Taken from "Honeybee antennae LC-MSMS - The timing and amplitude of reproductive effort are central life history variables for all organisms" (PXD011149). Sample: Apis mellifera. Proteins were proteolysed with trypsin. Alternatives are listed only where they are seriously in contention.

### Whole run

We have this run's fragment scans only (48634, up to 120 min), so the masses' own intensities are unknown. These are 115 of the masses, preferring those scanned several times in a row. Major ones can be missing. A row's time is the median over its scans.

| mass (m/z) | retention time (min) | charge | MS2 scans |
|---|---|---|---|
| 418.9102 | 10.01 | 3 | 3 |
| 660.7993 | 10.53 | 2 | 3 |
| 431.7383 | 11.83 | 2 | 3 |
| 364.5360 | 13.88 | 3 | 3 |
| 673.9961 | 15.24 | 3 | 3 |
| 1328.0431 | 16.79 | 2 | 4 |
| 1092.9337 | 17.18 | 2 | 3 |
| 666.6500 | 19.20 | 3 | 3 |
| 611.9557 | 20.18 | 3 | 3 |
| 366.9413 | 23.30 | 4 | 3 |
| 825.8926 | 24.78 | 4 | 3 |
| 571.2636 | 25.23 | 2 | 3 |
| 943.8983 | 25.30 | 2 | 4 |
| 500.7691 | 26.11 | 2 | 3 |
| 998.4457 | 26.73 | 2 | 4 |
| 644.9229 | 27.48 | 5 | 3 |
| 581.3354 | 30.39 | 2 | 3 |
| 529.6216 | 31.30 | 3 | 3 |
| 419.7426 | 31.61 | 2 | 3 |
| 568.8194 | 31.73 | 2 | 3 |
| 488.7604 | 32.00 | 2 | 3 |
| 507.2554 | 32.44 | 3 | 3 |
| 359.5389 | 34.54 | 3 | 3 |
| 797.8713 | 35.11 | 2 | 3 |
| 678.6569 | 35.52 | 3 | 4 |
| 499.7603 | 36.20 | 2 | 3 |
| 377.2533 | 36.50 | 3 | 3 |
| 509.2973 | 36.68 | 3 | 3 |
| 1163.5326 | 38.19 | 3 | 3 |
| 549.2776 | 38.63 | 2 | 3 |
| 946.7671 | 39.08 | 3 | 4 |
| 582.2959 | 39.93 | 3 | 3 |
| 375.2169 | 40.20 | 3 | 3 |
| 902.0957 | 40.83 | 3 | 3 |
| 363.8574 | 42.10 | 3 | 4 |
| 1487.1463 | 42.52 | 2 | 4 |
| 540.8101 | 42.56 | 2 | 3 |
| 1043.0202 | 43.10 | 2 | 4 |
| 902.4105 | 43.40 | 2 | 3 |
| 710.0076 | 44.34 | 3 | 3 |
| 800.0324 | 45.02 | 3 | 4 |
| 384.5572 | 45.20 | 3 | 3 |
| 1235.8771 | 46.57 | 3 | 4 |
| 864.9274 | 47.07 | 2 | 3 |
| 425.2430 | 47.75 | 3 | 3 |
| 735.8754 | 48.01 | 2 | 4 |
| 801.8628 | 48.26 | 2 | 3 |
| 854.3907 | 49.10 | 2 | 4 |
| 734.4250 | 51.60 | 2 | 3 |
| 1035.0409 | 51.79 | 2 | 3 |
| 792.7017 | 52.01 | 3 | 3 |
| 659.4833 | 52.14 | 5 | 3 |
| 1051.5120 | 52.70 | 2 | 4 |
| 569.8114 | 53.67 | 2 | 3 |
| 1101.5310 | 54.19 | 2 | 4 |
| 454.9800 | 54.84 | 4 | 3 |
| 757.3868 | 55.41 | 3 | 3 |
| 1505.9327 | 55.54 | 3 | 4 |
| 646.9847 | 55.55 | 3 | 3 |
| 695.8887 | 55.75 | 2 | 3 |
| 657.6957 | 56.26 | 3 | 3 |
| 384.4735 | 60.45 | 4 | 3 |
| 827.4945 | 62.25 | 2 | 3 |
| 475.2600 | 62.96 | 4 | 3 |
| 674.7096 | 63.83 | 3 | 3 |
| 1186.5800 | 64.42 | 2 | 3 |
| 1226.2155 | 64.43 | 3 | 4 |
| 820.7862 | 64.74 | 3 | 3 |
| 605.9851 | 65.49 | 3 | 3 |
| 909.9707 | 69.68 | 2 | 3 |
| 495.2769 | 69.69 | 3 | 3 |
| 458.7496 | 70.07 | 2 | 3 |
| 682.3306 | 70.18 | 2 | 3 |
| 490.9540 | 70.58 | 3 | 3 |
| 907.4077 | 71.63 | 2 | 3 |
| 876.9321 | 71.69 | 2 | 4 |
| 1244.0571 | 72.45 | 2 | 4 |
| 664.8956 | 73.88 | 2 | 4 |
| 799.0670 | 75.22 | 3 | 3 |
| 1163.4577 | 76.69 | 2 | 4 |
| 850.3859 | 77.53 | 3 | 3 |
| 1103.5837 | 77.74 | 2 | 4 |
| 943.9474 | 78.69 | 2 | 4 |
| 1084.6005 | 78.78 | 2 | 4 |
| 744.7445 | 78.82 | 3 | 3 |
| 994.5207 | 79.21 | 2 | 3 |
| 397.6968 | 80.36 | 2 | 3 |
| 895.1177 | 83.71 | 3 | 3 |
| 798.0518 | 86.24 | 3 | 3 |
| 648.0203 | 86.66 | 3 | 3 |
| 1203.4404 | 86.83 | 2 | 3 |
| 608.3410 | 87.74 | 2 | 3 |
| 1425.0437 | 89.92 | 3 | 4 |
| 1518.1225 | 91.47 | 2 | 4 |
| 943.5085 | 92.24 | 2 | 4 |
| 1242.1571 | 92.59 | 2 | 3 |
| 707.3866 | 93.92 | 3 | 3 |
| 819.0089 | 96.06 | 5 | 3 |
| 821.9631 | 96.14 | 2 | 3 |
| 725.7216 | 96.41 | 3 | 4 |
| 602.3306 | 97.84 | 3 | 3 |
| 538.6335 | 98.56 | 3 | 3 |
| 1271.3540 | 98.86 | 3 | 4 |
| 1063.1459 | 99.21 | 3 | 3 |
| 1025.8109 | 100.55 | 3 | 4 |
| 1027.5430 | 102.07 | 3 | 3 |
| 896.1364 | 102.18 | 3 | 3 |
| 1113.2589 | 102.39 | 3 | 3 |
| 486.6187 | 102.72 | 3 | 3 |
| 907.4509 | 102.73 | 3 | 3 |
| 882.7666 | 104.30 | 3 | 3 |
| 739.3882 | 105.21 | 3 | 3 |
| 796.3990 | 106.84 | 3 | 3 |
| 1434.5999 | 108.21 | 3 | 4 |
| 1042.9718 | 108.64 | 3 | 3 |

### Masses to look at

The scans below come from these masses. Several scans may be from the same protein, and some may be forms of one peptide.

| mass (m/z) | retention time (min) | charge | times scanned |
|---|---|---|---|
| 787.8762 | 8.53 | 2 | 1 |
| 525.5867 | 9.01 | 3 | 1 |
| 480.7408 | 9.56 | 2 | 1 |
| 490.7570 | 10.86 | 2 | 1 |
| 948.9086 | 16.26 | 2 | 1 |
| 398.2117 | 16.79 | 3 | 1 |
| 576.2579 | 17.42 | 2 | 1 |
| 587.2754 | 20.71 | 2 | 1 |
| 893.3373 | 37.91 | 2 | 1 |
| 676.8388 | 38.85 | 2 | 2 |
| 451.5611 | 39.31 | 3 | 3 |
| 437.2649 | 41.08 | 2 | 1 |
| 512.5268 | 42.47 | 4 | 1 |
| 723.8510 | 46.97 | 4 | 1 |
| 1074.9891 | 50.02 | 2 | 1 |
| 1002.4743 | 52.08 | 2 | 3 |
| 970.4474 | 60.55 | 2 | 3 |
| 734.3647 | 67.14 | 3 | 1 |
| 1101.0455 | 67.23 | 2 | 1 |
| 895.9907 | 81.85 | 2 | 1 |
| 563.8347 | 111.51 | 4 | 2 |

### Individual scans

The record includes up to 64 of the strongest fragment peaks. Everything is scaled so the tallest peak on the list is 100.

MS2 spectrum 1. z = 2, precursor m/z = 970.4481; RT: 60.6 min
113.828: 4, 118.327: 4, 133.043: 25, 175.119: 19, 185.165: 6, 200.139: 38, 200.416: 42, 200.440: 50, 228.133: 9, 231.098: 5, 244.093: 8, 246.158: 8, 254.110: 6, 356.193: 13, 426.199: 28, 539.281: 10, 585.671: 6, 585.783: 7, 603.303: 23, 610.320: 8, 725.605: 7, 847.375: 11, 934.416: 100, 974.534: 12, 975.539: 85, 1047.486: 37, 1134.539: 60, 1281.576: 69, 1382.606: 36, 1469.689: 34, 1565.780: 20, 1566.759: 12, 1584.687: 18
ID: NLQDSTFSISEDVEEAR
Confidence in the match: 0.99
Identified fragments: y1 at 175.12, y2 at 246.16, y5 at 603.30, y7 at 847.38, y8 at 934.42, y9 at 1047.49, y10 at 1134.54, y11 at 1281.58, y13 at 1469.69, y14 at 1584.69, b2 at 228.13, b3 at 356.19, a2 at 200.14, QD internal at 244.09

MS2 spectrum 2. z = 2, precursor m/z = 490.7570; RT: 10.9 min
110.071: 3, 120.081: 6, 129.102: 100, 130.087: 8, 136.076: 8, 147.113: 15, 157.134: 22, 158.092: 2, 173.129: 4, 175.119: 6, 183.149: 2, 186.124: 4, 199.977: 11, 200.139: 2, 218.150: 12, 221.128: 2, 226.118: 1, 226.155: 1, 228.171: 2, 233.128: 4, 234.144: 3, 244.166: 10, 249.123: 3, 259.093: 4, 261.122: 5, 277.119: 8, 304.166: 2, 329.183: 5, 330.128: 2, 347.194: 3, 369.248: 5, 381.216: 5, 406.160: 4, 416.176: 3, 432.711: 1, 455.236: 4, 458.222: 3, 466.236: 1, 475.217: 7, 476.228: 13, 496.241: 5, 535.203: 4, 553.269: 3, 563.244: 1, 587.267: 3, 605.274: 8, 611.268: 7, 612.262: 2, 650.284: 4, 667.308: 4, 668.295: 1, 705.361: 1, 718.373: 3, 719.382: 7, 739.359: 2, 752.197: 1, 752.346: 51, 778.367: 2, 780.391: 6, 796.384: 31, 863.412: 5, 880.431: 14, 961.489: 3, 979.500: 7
ID: ALGKDDFSK
Confidence in the match: 0.99
Identified fragments: y1 at 147.11, y2 at 234.14, y3 at 381.22, y4 at 496.24, y5 at 611.27, y6 at 739.36, y7 at 796.38, y8++ at 455.24, y1-H2O at 129.10, y1-NH3 at 130.09, y7-H2O at 778.37, a2 at 157.13, GKDD internal at 416.18, Imm-F at 120.08

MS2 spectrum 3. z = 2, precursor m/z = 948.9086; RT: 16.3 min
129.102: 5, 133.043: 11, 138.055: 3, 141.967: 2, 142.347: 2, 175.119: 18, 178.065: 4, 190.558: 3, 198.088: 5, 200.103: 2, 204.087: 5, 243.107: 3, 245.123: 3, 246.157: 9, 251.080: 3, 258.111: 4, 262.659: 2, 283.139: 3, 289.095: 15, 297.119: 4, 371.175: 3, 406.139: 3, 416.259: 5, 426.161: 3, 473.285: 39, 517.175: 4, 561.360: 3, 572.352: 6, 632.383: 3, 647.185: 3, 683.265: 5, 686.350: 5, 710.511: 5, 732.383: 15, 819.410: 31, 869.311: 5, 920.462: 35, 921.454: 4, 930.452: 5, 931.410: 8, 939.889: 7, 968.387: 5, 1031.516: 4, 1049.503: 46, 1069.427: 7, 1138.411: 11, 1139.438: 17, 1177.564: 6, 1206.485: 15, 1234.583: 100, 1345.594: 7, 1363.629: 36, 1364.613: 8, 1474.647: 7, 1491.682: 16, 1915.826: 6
ID: SGTC[Carbamidomethyl]QEGQETSC[Carbamidomethyl]VGGIAR
Confidence in the match: 0.99
Identified fragments: y1 at 175.12, y2 at 246.16, y4 at 416.26, y5 at 473.29, y6 at 572.35, y7 at 732.38, y8 at 819.41, y9 at 920.46, y10 at 1049.50, y11 at 1177.56, y12 at 1234.58, y13 at 1363.63, y14 at 1491.68, b4 at 406.14, y14-NH3 at 1474.65, b5-NH3 at 517.18, C[Carbamidomethyl]Q internal at 289.10, Imm-C(cam) at 133.04

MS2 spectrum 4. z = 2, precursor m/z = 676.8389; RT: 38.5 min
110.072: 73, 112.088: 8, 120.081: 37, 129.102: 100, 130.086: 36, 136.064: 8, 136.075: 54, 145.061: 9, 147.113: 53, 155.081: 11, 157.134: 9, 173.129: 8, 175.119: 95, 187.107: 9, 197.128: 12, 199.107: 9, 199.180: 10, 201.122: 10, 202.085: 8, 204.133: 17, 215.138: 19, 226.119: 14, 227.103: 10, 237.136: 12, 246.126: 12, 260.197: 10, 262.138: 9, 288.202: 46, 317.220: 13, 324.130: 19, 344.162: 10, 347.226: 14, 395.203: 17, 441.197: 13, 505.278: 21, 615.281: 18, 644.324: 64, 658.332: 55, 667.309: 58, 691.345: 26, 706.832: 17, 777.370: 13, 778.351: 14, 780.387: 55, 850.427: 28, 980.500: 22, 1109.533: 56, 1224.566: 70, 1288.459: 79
ID: KDESILEAYER
Confidence in the match: 0.99
Identified fragments: y1 at 175.12, y5 at 667.31, y6 at 780.39, y8 at 980.50, y9 at 1109.53, y10 at 1224.57, b2-H2O at 226.12, b2-NH3 at 227.10, Imm-R-NH3 at 112.09, Imm-Y at 136.08

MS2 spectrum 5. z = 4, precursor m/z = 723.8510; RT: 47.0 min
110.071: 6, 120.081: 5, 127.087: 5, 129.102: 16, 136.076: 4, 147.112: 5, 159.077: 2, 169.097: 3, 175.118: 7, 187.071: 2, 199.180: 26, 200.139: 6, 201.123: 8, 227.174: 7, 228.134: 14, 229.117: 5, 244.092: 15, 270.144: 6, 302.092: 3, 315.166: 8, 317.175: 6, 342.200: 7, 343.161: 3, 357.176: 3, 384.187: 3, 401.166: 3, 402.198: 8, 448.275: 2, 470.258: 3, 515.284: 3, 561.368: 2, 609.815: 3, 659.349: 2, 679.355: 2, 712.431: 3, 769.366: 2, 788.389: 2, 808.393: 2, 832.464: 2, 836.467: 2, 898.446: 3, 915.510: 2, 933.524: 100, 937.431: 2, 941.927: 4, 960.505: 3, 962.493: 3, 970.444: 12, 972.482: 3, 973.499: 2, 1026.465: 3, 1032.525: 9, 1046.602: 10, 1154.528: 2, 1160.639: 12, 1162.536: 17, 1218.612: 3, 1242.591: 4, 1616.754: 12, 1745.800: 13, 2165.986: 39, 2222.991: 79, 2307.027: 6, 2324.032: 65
ID: LLDAGVTGPEGHEMSRPEEVEAEAVNR
Confidence in the match: 0.99
Identified fragments: y1 at 175.12, y6 at 659.35, y7 at 788.39, y11 at 1242.59, y14 at 1616.75, y15 at 1745.80, y16++ at 941.93, y17++ at 970.44, y19 at 2165.99, y20 at 2222.99, y21 at 2324.03, y21++ at 1162.54, y22+++ at 808.39, b2 at 227.17, b3 at 342.20, b5 at 470.26, y18-NH3++ at 1026.47, y21-NH3 at 2307.03, a2 at 199.18, TG internal at 159.08, DA internal at 187.07, VT internal at 201.12, AGV internal at 228.13, LD internal at 229.12, DAG internal at 244.09, GVTG internal at 315.17, DAGV internal at 343.16, LDAG internal at 357.18, EAEA internal at 401.17, Imm-H at 110.07

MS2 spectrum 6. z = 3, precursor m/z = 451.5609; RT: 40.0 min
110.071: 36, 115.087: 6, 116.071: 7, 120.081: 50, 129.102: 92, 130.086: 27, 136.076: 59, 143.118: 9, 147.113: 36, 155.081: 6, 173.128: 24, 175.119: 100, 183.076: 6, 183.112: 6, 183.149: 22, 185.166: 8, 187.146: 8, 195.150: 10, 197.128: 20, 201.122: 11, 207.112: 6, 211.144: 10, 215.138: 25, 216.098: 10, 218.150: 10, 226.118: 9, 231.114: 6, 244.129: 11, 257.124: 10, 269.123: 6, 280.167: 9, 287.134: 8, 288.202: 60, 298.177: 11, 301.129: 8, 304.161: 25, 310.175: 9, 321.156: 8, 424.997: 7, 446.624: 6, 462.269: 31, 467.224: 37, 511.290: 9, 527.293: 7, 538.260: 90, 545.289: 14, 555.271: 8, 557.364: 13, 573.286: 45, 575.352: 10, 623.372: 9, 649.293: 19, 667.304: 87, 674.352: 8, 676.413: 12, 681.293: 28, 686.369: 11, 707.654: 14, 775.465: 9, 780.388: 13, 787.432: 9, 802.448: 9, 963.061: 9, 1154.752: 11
Same neutral mass as scan 4, in a different charge state. The peaks in common include that scan's y1, y5 and y6.
ID: KDESILEAYER
Confidence in the match: 0.99
Identified fragments: y1 at 175.12, y2 at 304.16, y3 at 467.22, y4 at 538.26, y5 at 667.30, y6 at 780.39, y9++ at 555.27, b2 at 244.13, b5 at 573.29, b6 at 686.37, y2-NH3 at 287.13, y5-H2O at 649.29, b2-H2O at 226.12, a5 at 545.29, Imm-Y at 136.08

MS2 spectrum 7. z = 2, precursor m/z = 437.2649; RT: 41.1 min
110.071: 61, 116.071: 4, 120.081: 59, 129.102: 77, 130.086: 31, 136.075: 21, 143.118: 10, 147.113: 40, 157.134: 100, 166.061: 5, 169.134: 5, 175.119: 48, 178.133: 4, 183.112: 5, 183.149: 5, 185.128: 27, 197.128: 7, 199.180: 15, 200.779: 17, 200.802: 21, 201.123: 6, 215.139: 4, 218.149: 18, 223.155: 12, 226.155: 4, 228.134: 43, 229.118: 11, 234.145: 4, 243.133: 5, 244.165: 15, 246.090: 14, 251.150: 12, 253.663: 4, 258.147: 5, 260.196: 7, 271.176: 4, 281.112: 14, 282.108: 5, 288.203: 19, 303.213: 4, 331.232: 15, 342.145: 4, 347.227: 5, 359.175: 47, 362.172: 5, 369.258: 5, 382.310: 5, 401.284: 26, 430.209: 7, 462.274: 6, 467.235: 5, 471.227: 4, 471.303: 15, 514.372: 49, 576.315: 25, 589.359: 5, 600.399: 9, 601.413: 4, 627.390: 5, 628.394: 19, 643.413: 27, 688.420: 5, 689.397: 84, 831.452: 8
ID: ALLNMLAK
Confidence in the match: 0.95
Identified fragments: y1 at 147.11, y2 at 218.15, y3 at 331.23, y4 at 462.27, y5 at 576.32, y6 at 689.40, b2 at 185.13, y1-H2O at 129.10, y1-NH3 at 130.09, y2-NH3 at 201.12, a2 at 157.13, LNM internal at 359.18, NMLA internal at 430.21

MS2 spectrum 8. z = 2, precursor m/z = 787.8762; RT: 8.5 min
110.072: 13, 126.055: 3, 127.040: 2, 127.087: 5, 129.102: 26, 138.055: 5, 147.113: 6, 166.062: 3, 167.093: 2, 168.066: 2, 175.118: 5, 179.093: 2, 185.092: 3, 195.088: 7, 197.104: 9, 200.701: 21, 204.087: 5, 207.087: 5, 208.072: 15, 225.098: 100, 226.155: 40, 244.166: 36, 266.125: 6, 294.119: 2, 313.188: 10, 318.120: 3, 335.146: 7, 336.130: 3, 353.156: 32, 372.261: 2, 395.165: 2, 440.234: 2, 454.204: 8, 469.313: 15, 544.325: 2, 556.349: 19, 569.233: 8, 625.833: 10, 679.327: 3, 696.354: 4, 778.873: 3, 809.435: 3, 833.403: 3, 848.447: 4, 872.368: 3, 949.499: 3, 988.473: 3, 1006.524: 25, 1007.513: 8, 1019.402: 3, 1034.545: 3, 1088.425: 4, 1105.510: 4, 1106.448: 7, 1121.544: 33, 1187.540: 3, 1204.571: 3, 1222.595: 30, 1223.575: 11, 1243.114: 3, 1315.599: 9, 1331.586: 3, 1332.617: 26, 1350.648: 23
ID: SHQTN[Deamidated]GTYESPKPK
Confidence in the match: 0.99
Identified fragments: y1 at 147.11, y2 at 244.17, y3 at 372.26, y4 at 469.31, y5 at 556.35, y7 at 848.45, y8 at 949.50, y9 at 1006.52, y10 at 1121.54, y11 at 1222.60, y12 at 1350.65, b2 at 225.10, b3 at 353.16, b4 at 454.20, b5 at 569.23, b9 at 1019.40, b10 at 1106.45, b12 at 1331.59, y1-H2O at 129.10, y2-H2O at 226.16, y11-H2O at 1204.57, b2-H2O at 207.09, b3-H2O at 335.15, b3-NH3 at 336.13, b10-H2O at 1088.43, a2 at 197.10, precursor-H2O++ at 778.87, SP internal at 185.09, HQ internal at 266.13, SPK internal at 313.19, Imm-H at 110.07

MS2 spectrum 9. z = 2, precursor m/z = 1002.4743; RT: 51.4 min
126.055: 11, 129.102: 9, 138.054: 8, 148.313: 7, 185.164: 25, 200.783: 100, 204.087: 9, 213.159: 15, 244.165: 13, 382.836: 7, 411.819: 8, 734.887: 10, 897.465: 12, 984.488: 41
ID: VIVDGYEDESPDDVLNPK
Confidence in the match: 0.60
Identified fragments: y2 at 244.17, y8 at 897.47, y9 at 984.49, b2 at 213.16, y1-H2O at 129.10, a2 at 185.16

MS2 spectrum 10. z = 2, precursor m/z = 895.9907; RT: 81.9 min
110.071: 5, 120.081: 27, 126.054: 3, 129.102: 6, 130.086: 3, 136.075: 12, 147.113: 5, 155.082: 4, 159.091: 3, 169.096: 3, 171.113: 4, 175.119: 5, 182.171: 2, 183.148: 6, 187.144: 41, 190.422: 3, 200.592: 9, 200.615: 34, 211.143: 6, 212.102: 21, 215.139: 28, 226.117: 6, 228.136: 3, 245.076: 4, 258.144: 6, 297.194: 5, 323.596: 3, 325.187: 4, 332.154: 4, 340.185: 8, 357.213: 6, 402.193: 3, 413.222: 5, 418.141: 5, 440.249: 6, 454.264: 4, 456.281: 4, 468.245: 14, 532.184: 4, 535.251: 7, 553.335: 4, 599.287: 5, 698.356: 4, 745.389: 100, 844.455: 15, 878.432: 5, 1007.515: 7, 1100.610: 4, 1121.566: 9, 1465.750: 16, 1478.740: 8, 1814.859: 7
ID: TIVSGLVNYVPLEQMK
Confidence in the match: 0.90
Identified fragments: y1 at 147.11, y4 at 535.25, y6 at 745.39, y7 at 844.46, y8 at 1007.52, y9 at 1121.57, b2 at 215.14, y1-H2O at 129.10, y1-NH3 at 130.09, b5-H2O at 440.25, b6-H2O at 553.34, a2 at 187.14, GL internal at 171.11, PL-CO internal at 183.15, PL internal at 211.14, SGL internal at 258.14, PLE internal at 340.19, IVSG internal at 357.21, PLEQ internal at 468.25, PLEQM internal at 599.29, Imm-Y at 136.08

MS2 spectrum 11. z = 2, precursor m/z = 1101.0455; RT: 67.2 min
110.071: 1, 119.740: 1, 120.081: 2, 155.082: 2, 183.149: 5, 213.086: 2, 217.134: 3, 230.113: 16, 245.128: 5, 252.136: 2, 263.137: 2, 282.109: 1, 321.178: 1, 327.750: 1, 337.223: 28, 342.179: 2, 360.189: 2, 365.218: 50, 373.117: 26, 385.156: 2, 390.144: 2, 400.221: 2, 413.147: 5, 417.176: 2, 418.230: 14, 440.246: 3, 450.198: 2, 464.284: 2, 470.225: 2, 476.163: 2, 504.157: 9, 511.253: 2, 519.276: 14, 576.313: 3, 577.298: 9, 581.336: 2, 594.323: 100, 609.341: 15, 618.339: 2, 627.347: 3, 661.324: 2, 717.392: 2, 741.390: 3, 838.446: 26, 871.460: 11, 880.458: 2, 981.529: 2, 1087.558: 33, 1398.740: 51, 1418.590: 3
ID: ISVPDC[Carbamidomethyl]MPTLPDSAVVTPSSK
Confidence in the match: 0.90
Identified fragments: y3 at 321.18, y4 at 418.23, y5 at 519.28, y6 at 618.34, y11 at 1087.56, y14 at 1398.74, y4-H2O at 400.22, PDC[Carbamidomethyl] internal at 373.12, PDSAV internal at 470.23, PDC[Carbamidomethyl]M internal at 504.16

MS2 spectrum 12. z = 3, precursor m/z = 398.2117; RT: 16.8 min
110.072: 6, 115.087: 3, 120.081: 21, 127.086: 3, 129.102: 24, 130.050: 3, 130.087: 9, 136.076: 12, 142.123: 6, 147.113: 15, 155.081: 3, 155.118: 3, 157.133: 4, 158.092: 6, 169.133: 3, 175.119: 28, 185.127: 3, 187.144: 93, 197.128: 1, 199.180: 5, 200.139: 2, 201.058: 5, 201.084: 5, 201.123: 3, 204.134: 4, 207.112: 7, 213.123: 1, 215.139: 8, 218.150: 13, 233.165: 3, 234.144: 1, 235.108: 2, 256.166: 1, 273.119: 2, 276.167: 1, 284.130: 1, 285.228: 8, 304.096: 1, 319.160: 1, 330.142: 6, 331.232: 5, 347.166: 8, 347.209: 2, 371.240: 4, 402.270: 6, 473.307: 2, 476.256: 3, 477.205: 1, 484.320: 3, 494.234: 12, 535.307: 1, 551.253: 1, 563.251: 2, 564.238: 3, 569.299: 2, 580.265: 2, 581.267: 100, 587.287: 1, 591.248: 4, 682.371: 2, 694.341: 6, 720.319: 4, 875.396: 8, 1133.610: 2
ID: KFAEEDAAIAK
Confidence in the match: 0.99
Identified fragments: y1 at 147.11, y2 at 218.15, y3 at 331.23, y4 at 402.27, y5 at 473.31, b2 at 276.17, b3 at 347.21, b4 at 476.26, b6 at 720.32, y1-H2O at 129.10, y1-NH3 at 130.09, y2-H2O at 200.14, y2-NH3 at 201.12, b5-H2O at 587.29, Imm-F at 120.08

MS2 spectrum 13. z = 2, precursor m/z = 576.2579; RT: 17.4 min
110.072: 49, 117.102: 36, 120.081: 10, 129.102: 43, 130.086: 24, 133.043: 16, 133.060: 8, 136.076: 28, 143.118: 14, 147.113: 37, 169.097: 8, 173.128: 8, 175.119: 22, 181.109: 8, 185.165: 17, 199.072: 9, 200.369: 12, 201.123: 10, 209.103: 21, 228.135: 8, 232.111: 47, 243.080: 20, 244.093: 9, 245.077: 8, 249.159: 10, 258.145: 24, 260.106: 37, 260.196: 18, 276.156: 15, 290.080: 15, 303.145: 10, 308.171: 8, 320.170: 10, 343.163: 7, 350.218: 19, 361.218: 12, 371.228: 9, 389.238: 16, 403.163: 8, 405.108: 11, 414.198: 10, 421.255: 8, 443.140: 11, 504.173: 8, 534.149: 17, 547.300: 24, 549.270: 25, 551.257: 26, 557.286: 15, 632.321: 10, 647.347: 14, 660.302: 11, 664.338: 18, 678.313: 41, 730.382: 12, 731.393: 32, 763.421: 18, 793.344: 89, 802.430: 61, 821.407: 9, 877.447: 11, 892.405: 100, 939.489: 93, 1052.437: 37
ID: VC[Carbamidomethyl]VDEC[Carbamidomethyl]ELK
Confidence in the match: 0.99
Identified fragments: y1 at 147.11, y2 at 260.20, y3 at 389.24, y4 at 549.27, y5 at 678.31, y6 at 793.34, y7 at 892.41, y8 at 1052.44, b2 at 260.11, y1-H2O at 129.10, y1-NH3 at 130.09, y3-H2O at 371.23, y5-H2O at 660.30, a2 at 232.11, C[Carbamidomethyl]EL internal at 403.16, DEC[Carbamidomethyl] internal at 405.11, C[Carbamidomethyl]VDE internal at 504.17, DEC[Carbamidomethyl]E internal at 534.15, Imm-C(cam) at 133.04
Looks chimeric with: LVHAVNEIEK (2+), giving y2 at 276.16, b3 at 350.22, b4 at 421.26, y5 at 632.32, y6 at 731.39, y7 at 802.43, y8 at 939.49

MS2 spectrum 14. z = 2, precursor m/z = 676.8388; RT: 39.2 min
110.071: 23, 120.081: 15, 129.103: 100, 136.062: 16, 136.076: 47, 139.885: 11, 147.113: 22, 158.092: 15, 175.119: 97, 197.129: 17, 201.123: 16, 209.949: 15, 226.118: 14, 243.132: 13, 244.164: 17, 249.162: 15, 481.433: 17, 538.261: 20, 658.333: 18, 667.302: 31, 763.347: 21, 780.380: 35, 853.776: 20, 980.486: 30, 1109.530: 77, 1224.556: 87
Same precursor as scan 4. The peaks in common include that scan's y1, y5, y6, y8, y9 and y10.
ID: KDESILEAYER
Confidence in the match: 0.99
Identified fragments: y1 at 175.12, y4 at 538.26, y5 at 667.30, y6 at 780.38, y8 at 980.49, y9 at 1109.53, y10 at 1224.56, y1-NH3 at 158.09, y6-NH3 at 763.35, b2-H2O at 226.12, SI internal at 201.12, LE internal at 243.13, Imm-Y at 136.08

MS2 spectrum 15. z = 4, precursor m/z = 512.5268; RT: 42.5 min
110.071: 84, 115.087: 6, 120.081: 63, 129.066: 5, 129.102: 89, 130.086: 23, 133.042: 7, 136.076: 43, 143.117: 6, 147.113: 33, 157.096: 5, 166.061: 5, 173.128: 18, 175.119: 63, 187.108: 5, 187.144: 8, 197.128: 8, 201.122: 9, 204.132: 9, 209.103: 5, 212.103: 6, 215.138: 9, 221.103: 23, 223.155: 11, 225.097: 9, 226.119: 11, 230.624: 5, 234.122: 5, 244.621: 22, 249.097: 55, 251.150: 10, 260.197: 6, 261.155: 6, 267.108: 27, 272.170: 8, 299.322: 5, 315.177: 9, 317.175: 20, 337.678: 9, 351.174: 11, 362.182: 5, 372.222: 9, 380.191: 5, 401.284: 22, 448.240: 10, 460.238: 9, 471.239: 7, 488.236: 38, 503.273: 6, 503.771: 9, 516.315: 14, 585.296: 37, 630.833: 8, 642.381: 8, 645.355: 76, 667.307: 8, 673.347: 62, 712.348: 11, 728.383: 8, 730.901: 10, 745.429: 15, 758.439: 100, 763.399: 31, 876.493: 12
ID: HAAAHVLSPPLRPDPDTPR
Confidence in the match: 0.90
Identified fragments: y1 at 175.12, y2 at 272.17, y5 at 585.30, y11++ at 630.83, y13++ at 730.90, b2 at 209.10, b4 at 351.17, b5 at 488.24, b5++ at 244.62, a5 at 460.24, Imm-H at 110.07

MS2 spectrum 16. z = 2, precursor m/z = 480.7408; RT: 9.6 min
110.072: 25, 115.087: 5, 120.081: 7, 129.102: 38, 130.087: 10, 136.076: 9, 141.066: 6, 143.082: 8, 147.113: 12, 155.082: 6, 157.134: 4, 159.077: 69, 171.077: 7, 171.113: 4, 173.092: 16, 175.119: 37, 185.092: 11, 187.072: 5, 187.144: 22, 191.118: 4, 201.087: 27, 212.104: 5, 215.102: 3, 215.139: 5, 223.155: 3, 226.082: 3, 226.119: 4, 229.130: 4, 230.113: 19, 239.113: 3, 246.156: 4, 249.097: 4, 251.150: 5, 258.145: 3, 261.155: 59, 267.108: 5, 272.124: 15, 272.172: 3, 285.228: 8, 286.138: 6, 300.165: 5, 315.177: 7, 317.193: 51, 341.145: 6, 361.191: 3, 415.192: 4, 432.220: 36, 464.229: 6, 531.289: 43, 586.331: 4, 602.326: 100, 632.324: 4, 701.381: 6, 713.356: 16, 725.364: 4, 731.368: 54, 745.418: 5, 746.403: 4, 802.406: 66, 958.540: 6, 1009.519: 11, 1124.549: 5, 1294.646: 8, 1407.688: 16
ID: SAAEAVDAAR
Confidence in the match: 0.99
Identified fragments: y1 at 175.12, y2 at 246.16, y3 at 317.19, y4 at 432.22, y5 at 531.29, y6 at 602.33, y7 at 731.37, y8 at 802.41, b2 at 159.08, b3 at 230.11, y2-NH3 at 229.13, y3-NH3 at 300.17, y4-NH3 at 415.19, y7-H2O at 713.36, b2-H2O at 141.07, b3-H2O at 212.10, b4-H2O at 341.15, AA-CO internal at 115.09, AA internal at 143.08, AV internal at 171.11, AE-CO internal at 173.09, DA internal at 187.07, AE internal at 201.09, VD internal at 215.10, AAE internal at 272.12, AVD internal at 286.14

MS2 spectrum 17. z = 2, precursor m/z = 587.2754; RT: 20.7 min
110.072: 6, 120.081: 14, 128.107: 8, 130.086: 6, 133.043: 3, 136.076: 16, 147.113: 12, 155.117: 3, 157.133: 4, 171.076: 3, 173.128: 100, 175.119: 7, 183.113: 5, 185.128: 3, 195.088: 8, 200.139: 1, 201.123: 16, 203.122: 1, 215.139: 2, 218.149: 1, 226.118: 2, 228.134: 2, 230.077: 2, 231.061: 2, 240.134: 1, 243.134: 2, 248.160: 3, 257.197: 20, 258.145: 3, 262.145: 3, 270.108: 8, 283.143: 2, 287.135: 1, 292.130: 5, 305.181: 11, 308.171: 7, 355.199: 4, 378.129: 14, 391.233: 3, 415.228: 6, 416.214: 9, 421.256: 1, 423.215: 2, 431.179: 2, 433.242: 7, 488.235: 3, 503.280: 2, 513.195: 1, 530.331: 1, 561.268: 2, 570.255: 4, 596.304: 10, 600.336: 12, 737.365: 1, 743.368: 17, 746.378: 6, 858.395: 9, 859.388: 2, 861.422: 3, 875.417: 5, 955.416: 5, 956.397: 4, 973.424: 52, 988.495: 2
ID: TVDDFYQGTK
Confidence in the match: 0.99
Identified fragments: y1 at 147.11, y2 at 248.16, y3 at 305.18, y4 at 433.24, y5 at 596.30, y6 at 743.37, y7 at 858.40, y8 at 973.42, b2 at 201.12, b4 at 431.18, y1-NH3 at 130.09, y4-H2O at 415.23, y4-NH3 at 416.21, y8-H2O at 955.42, y8-NH3 at 956.40, b2-H2O at 183.11, a2 at 173.13, DD internal at 231.06, QGT internal at 287.14, YQ internal at 292.13, DDF internal at 378.13, Imm-F at 120.08, Imm-Y at 136.08

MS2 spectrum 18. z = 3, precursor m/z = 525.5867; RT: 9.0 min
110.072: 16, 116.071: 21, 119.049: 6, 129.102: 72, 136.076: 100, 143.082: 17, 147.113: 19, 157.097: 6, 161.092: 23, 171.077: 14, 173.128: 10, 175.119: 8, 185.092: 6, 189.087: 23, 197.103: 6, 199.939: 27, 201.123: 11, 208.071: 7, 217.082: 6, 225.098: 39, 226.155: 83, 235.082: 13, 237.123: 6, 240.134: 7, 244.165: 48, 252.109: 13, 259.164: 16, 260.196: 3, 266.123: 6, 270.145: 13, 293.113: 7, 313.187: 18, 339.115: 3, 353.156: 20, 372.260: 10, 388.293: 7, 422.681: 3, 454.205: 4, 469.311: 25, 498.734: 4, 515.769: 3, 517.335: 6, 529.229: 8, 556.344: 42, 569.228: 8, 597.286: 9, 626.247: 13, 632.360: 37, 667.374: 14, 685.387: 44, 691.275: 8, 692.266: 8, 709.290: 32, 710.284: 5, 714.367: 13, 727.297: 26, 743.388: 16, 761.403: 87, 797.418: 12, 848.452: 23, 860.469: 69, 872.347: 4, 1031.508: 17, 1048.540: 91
Same neutral mass as scan 8, at another charge and at about the same time. Recurring here: that scan's b4, b5, y1, y2, y3, y4, y5 and y7.
ID: SHQTN[Deamidated]GTYESPKPK
Confidence in the match: 0.99
Identified fragments: y1 at 147.11, y2 at 244.17, y3 at 372.26, y4 at 469.31, y5 at 556.34, y6 at 685.39, y7 at 848.45, b2 at 225.10, b3 at 353.16, b4 at 454.21, b5 at 569.23, b6 at 626.25, b7 at 727.30, y1-H2O at 129.10, y2-H2O at 226.16, y6-H2O at 667.37, b7-H2O at 709.29, b8-H2O at 872.35, a2 at 197.10, SPK internal at 313.19, Imm-H at 110.07, Imm-Y at 136.08

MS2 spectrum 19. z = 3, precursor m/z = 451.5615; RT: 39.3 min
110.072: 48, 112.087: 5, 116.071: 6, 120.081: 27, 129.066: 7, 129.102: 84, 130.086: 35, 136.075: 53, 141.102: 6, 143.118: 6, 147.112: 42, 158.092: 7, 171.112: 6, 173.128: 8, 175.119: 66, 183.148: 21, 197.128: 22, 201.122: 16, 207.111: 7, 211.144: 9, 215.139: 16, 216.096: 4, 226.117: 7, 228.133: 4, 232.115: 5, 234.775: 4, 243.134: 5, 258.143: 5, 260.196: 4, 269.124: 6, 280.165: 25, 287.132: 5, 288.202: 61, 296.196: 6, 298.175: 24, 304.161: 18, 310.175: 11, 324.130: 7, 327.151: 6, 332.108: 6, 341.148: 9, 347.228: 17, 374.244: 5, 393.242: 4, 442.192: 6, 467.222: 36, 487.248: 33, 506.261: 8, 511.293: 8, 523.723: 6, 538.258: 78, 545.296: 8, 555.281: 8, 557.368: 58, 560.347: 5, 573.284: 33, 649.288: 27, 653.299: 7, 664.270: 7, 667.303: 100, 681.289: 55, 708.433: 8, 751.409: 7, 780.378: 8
Same neutral mass as scan 14, at another charge and at about the same time. Shared peaks include that scan's y1, y4, y5 and y6.
ID: KDESILEAYER
Confidence in the match: 0.99
Identified fragments: y1 at 175.12, y2 at 304.16, y3 at 467.22, y4 at 538.26, y5 at 667.30, y6 at 780.38, y9++ at 555.28, b5 at 573.28, y1-NH3 at 158.09, y2-NH3 at 287.13, y5-H2O at 649.29, b2-H2O at 226.12, b4-H2O at 442.19, DES internal at 332.11, Imm-R-NH3 at 112.09, Imm-Y at 136.08

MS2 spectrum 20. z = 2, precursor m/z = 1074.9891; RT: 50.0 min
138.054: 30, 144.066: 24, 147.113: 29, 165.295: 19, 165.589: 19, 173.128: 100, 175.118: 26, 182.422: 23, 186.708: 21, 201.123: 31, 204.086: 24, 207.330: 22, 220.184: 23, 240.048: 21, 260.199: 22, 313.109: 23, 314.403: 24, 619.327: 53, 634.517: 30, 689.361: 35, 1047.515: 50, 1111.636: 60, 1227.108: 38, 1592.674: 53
ID: SIENLDGEDENSNITEELK
Confidence in the match: 0.90
Identified fragments: y1 at 147.11, y2 at 260.20, y5 at 619.33, y9 at 1047.52, y14 at 1592.67, b2 at 201.12, a2 at 173.13

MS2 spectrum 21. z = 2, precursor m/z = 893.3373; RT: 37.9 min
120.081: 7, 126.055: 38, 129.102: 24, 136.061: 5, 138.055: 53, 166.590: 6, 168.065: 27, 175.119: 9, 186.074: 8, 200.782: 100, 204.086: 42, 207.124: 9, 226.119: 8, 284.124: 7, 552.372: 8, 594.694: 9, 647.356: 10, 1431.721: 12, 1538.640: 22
ID: none found

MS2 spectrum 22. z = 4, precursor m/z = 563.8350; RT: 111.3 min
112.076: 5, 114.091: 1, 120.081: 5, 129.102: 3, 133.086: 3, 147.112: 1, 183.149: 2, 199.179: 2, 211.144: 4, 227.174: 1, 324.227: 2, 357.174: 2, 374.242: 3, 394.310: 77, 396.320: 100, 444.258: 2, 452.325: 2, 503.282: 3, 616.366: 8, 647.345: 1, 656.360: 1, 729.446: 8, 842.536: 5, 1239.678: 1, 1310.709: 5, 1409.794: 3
ID: QVIIGNLYHFKPLIIENIK
Confidence in the match: 0.90
Identified fragments: y1 at 147.11, y3 at 374.24, y4 at 503.28, y5 at 616.37, y6 at 729.45, y7 at 842.54, y1-H2O at 129.10, Imm-F at 120.08

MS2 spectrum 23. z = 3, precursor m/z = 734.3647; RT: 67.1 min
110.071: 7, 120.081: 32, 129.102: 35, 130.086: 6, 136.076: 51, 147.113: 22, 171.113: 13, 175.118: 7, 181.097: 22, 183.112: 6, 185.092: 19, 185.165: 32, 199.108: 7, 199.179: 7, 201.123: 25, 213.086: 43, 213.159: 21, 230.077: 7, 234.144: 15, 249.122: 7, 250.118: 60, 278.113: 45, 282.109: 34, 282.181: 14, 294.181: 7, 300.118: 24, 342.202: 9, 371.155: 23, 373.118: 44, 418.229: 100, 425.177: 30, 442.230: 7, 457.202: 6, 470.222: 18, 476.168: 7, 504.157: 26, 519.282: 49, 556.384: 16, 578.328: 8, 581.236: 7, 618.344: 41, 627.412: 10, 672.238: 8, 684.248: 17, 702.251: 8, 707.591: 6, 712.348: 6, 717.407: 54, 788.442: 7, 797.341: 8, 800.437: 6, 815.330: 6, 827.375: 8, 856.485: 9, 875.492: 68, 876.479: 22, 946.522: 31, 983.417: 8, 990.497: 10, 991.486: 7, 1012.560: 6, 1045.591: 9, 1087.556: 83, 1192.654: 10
Same neutral mass as scan 11, in a different charge state and at about the same time. Shared peaks include scan 11's y4, y5, y6 and y11.
ID: ISVPDC[Carbamidomethyl]MPTLPDSAVVTPSSK
Confidence in the match: 0.99
Identified fragments: y1 at 147.11, y2 at 234.14, y4 at 418.23, y5 at 519.28, y6 at 618.34, y7 at 717.41, y8 at 788.44, y9 at 875.49, y10 at 990.50, y11 at 1087.56, b2 at 201.12, y1-H2O at 129.10, y1-NH3 at 130.09, b2-H2O at 183.11, b3-H2O at 282.18, b9-H2O at 983.42, PDS-H2O internal at 282.11, PDS internal at 300.12, PDSA internal at 371.16, PDC[Carbamidomethyl] internal at 373.12, PDSAV internal at 470.22, PDC[Carbamidomethyl]M internal at 504.16

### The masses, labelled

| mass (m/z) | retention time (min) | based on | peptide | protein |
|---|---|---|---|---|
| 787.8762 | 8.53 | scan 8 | SHQTN[Deamidated]GTYESPKPK | dihydropyrimidinase (A0A7M7GTS1) |
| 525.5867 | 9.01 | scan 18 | SHQTN[Deamidated]GTYESPKPK | dihydropyrimidinase (A0A7M7GTS1) |
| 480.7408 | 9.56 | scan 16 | SAAEAVDAAR | dihydropyrimidinase (A0A7M7GTS1) |
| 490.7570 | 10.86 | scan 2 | ALGKDDFSK | dihydropyrimidinase (A0A7M7GTS1) |
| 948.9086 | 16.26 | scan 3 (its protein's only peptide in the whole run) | SGTC[Carbamidomethyl]QEGQETSC[Carbamidomethyl]VGGIAR | apyrase (A0A7M7GSG4) (rests on one peptide) |
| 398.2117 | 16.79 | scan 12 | KFAEEDAAIAK | dihydropyrimidinase (A0A7M7GTS1) |
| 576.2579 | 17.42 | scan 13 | VC[Carbamidomethyl]VDEC[Carbamidomethyl]ELK | dihydropyrimidinase (A0A7M7GTS1) |
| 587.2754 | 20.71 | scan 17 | TVDDFYQGTK | dihydropyrimidinase (A0A7M7GTS1) |
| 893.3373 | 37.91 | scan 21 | unknown | - |
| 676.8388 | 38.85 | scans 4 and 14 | KDESILEAYER | dihydropyrimidinase (A0A7M7GTS1) |
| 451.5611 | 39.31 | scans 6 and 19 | KDESILEAYER | dihydropyrimidinase (A0A7M7GTS1) |
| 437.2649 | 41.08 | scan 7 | ALLNMLAK | dihydropyrimidinase (A0A7M7GTS1) |
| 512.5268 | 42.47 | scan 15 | HAAAHVLSPPLRPDPDTPR | dihydropyrimidinase (A0A7M7GTS1) |
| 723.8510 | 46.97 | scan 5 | LLDAGVTGPEGHEMSRPEEVEAEAVNR | dihydropyrimidinase (A0A7M7GTS1) |
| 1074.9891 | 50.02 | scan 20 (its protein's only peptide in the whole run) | SIENLDGEDENSNITEELK | Dentin matrix acidic phosphoprotein 1 (A0A7M7GWG0) (rests on one peptide) |
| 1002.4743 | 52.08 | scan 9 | VIVDGYEDESPDDVLNPK (uncertain) | Tyrosine--tRNA ligase (A0A7M7MTI6), if the peptide is right |
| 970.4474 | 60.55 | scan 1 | NLQDSTFSISEDVEEAR | dihydropyrimidinase (A0A7M7GTS1) |
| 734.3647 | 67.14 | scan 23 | ISVPDC[Carbamidomethyl]MPTLPDSAVVTPSSK | dihydropyrimidinase (A0A7M7GTS1) |
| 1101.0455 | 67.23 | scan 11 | ISVPDC[Carbamidomethyl]MPTLPDSAVVTPSSK | dihydropyrimidinase (A0A7M7GTS1) |
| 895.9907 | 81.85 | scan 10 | TIVSGLVNYVPLEQMK | Tyrosine--tRNA ligase (A0A7M7MTI6) |
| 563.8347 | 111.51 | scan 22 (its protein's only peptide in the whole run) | QVIIGNLYHFKPLIIENIK | Protein bcn92 (A0A7M7GV30) (rests on one peptide) |

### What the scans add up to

- Scans 1, 2, 4, 5, 6, 7, 8, 11, 12, 13, 14, 15, 16, 17, 18, 19 and 23: 12 peptides of dihydropyrimidinase (LOC102654653, A0A7M7GTS1). These scans cover residues 87-96, 114-124, 214-240, 261-270, 299-325, 344-352, 454-462, 503-513, 528-562 and 571-587 of its 619 residues.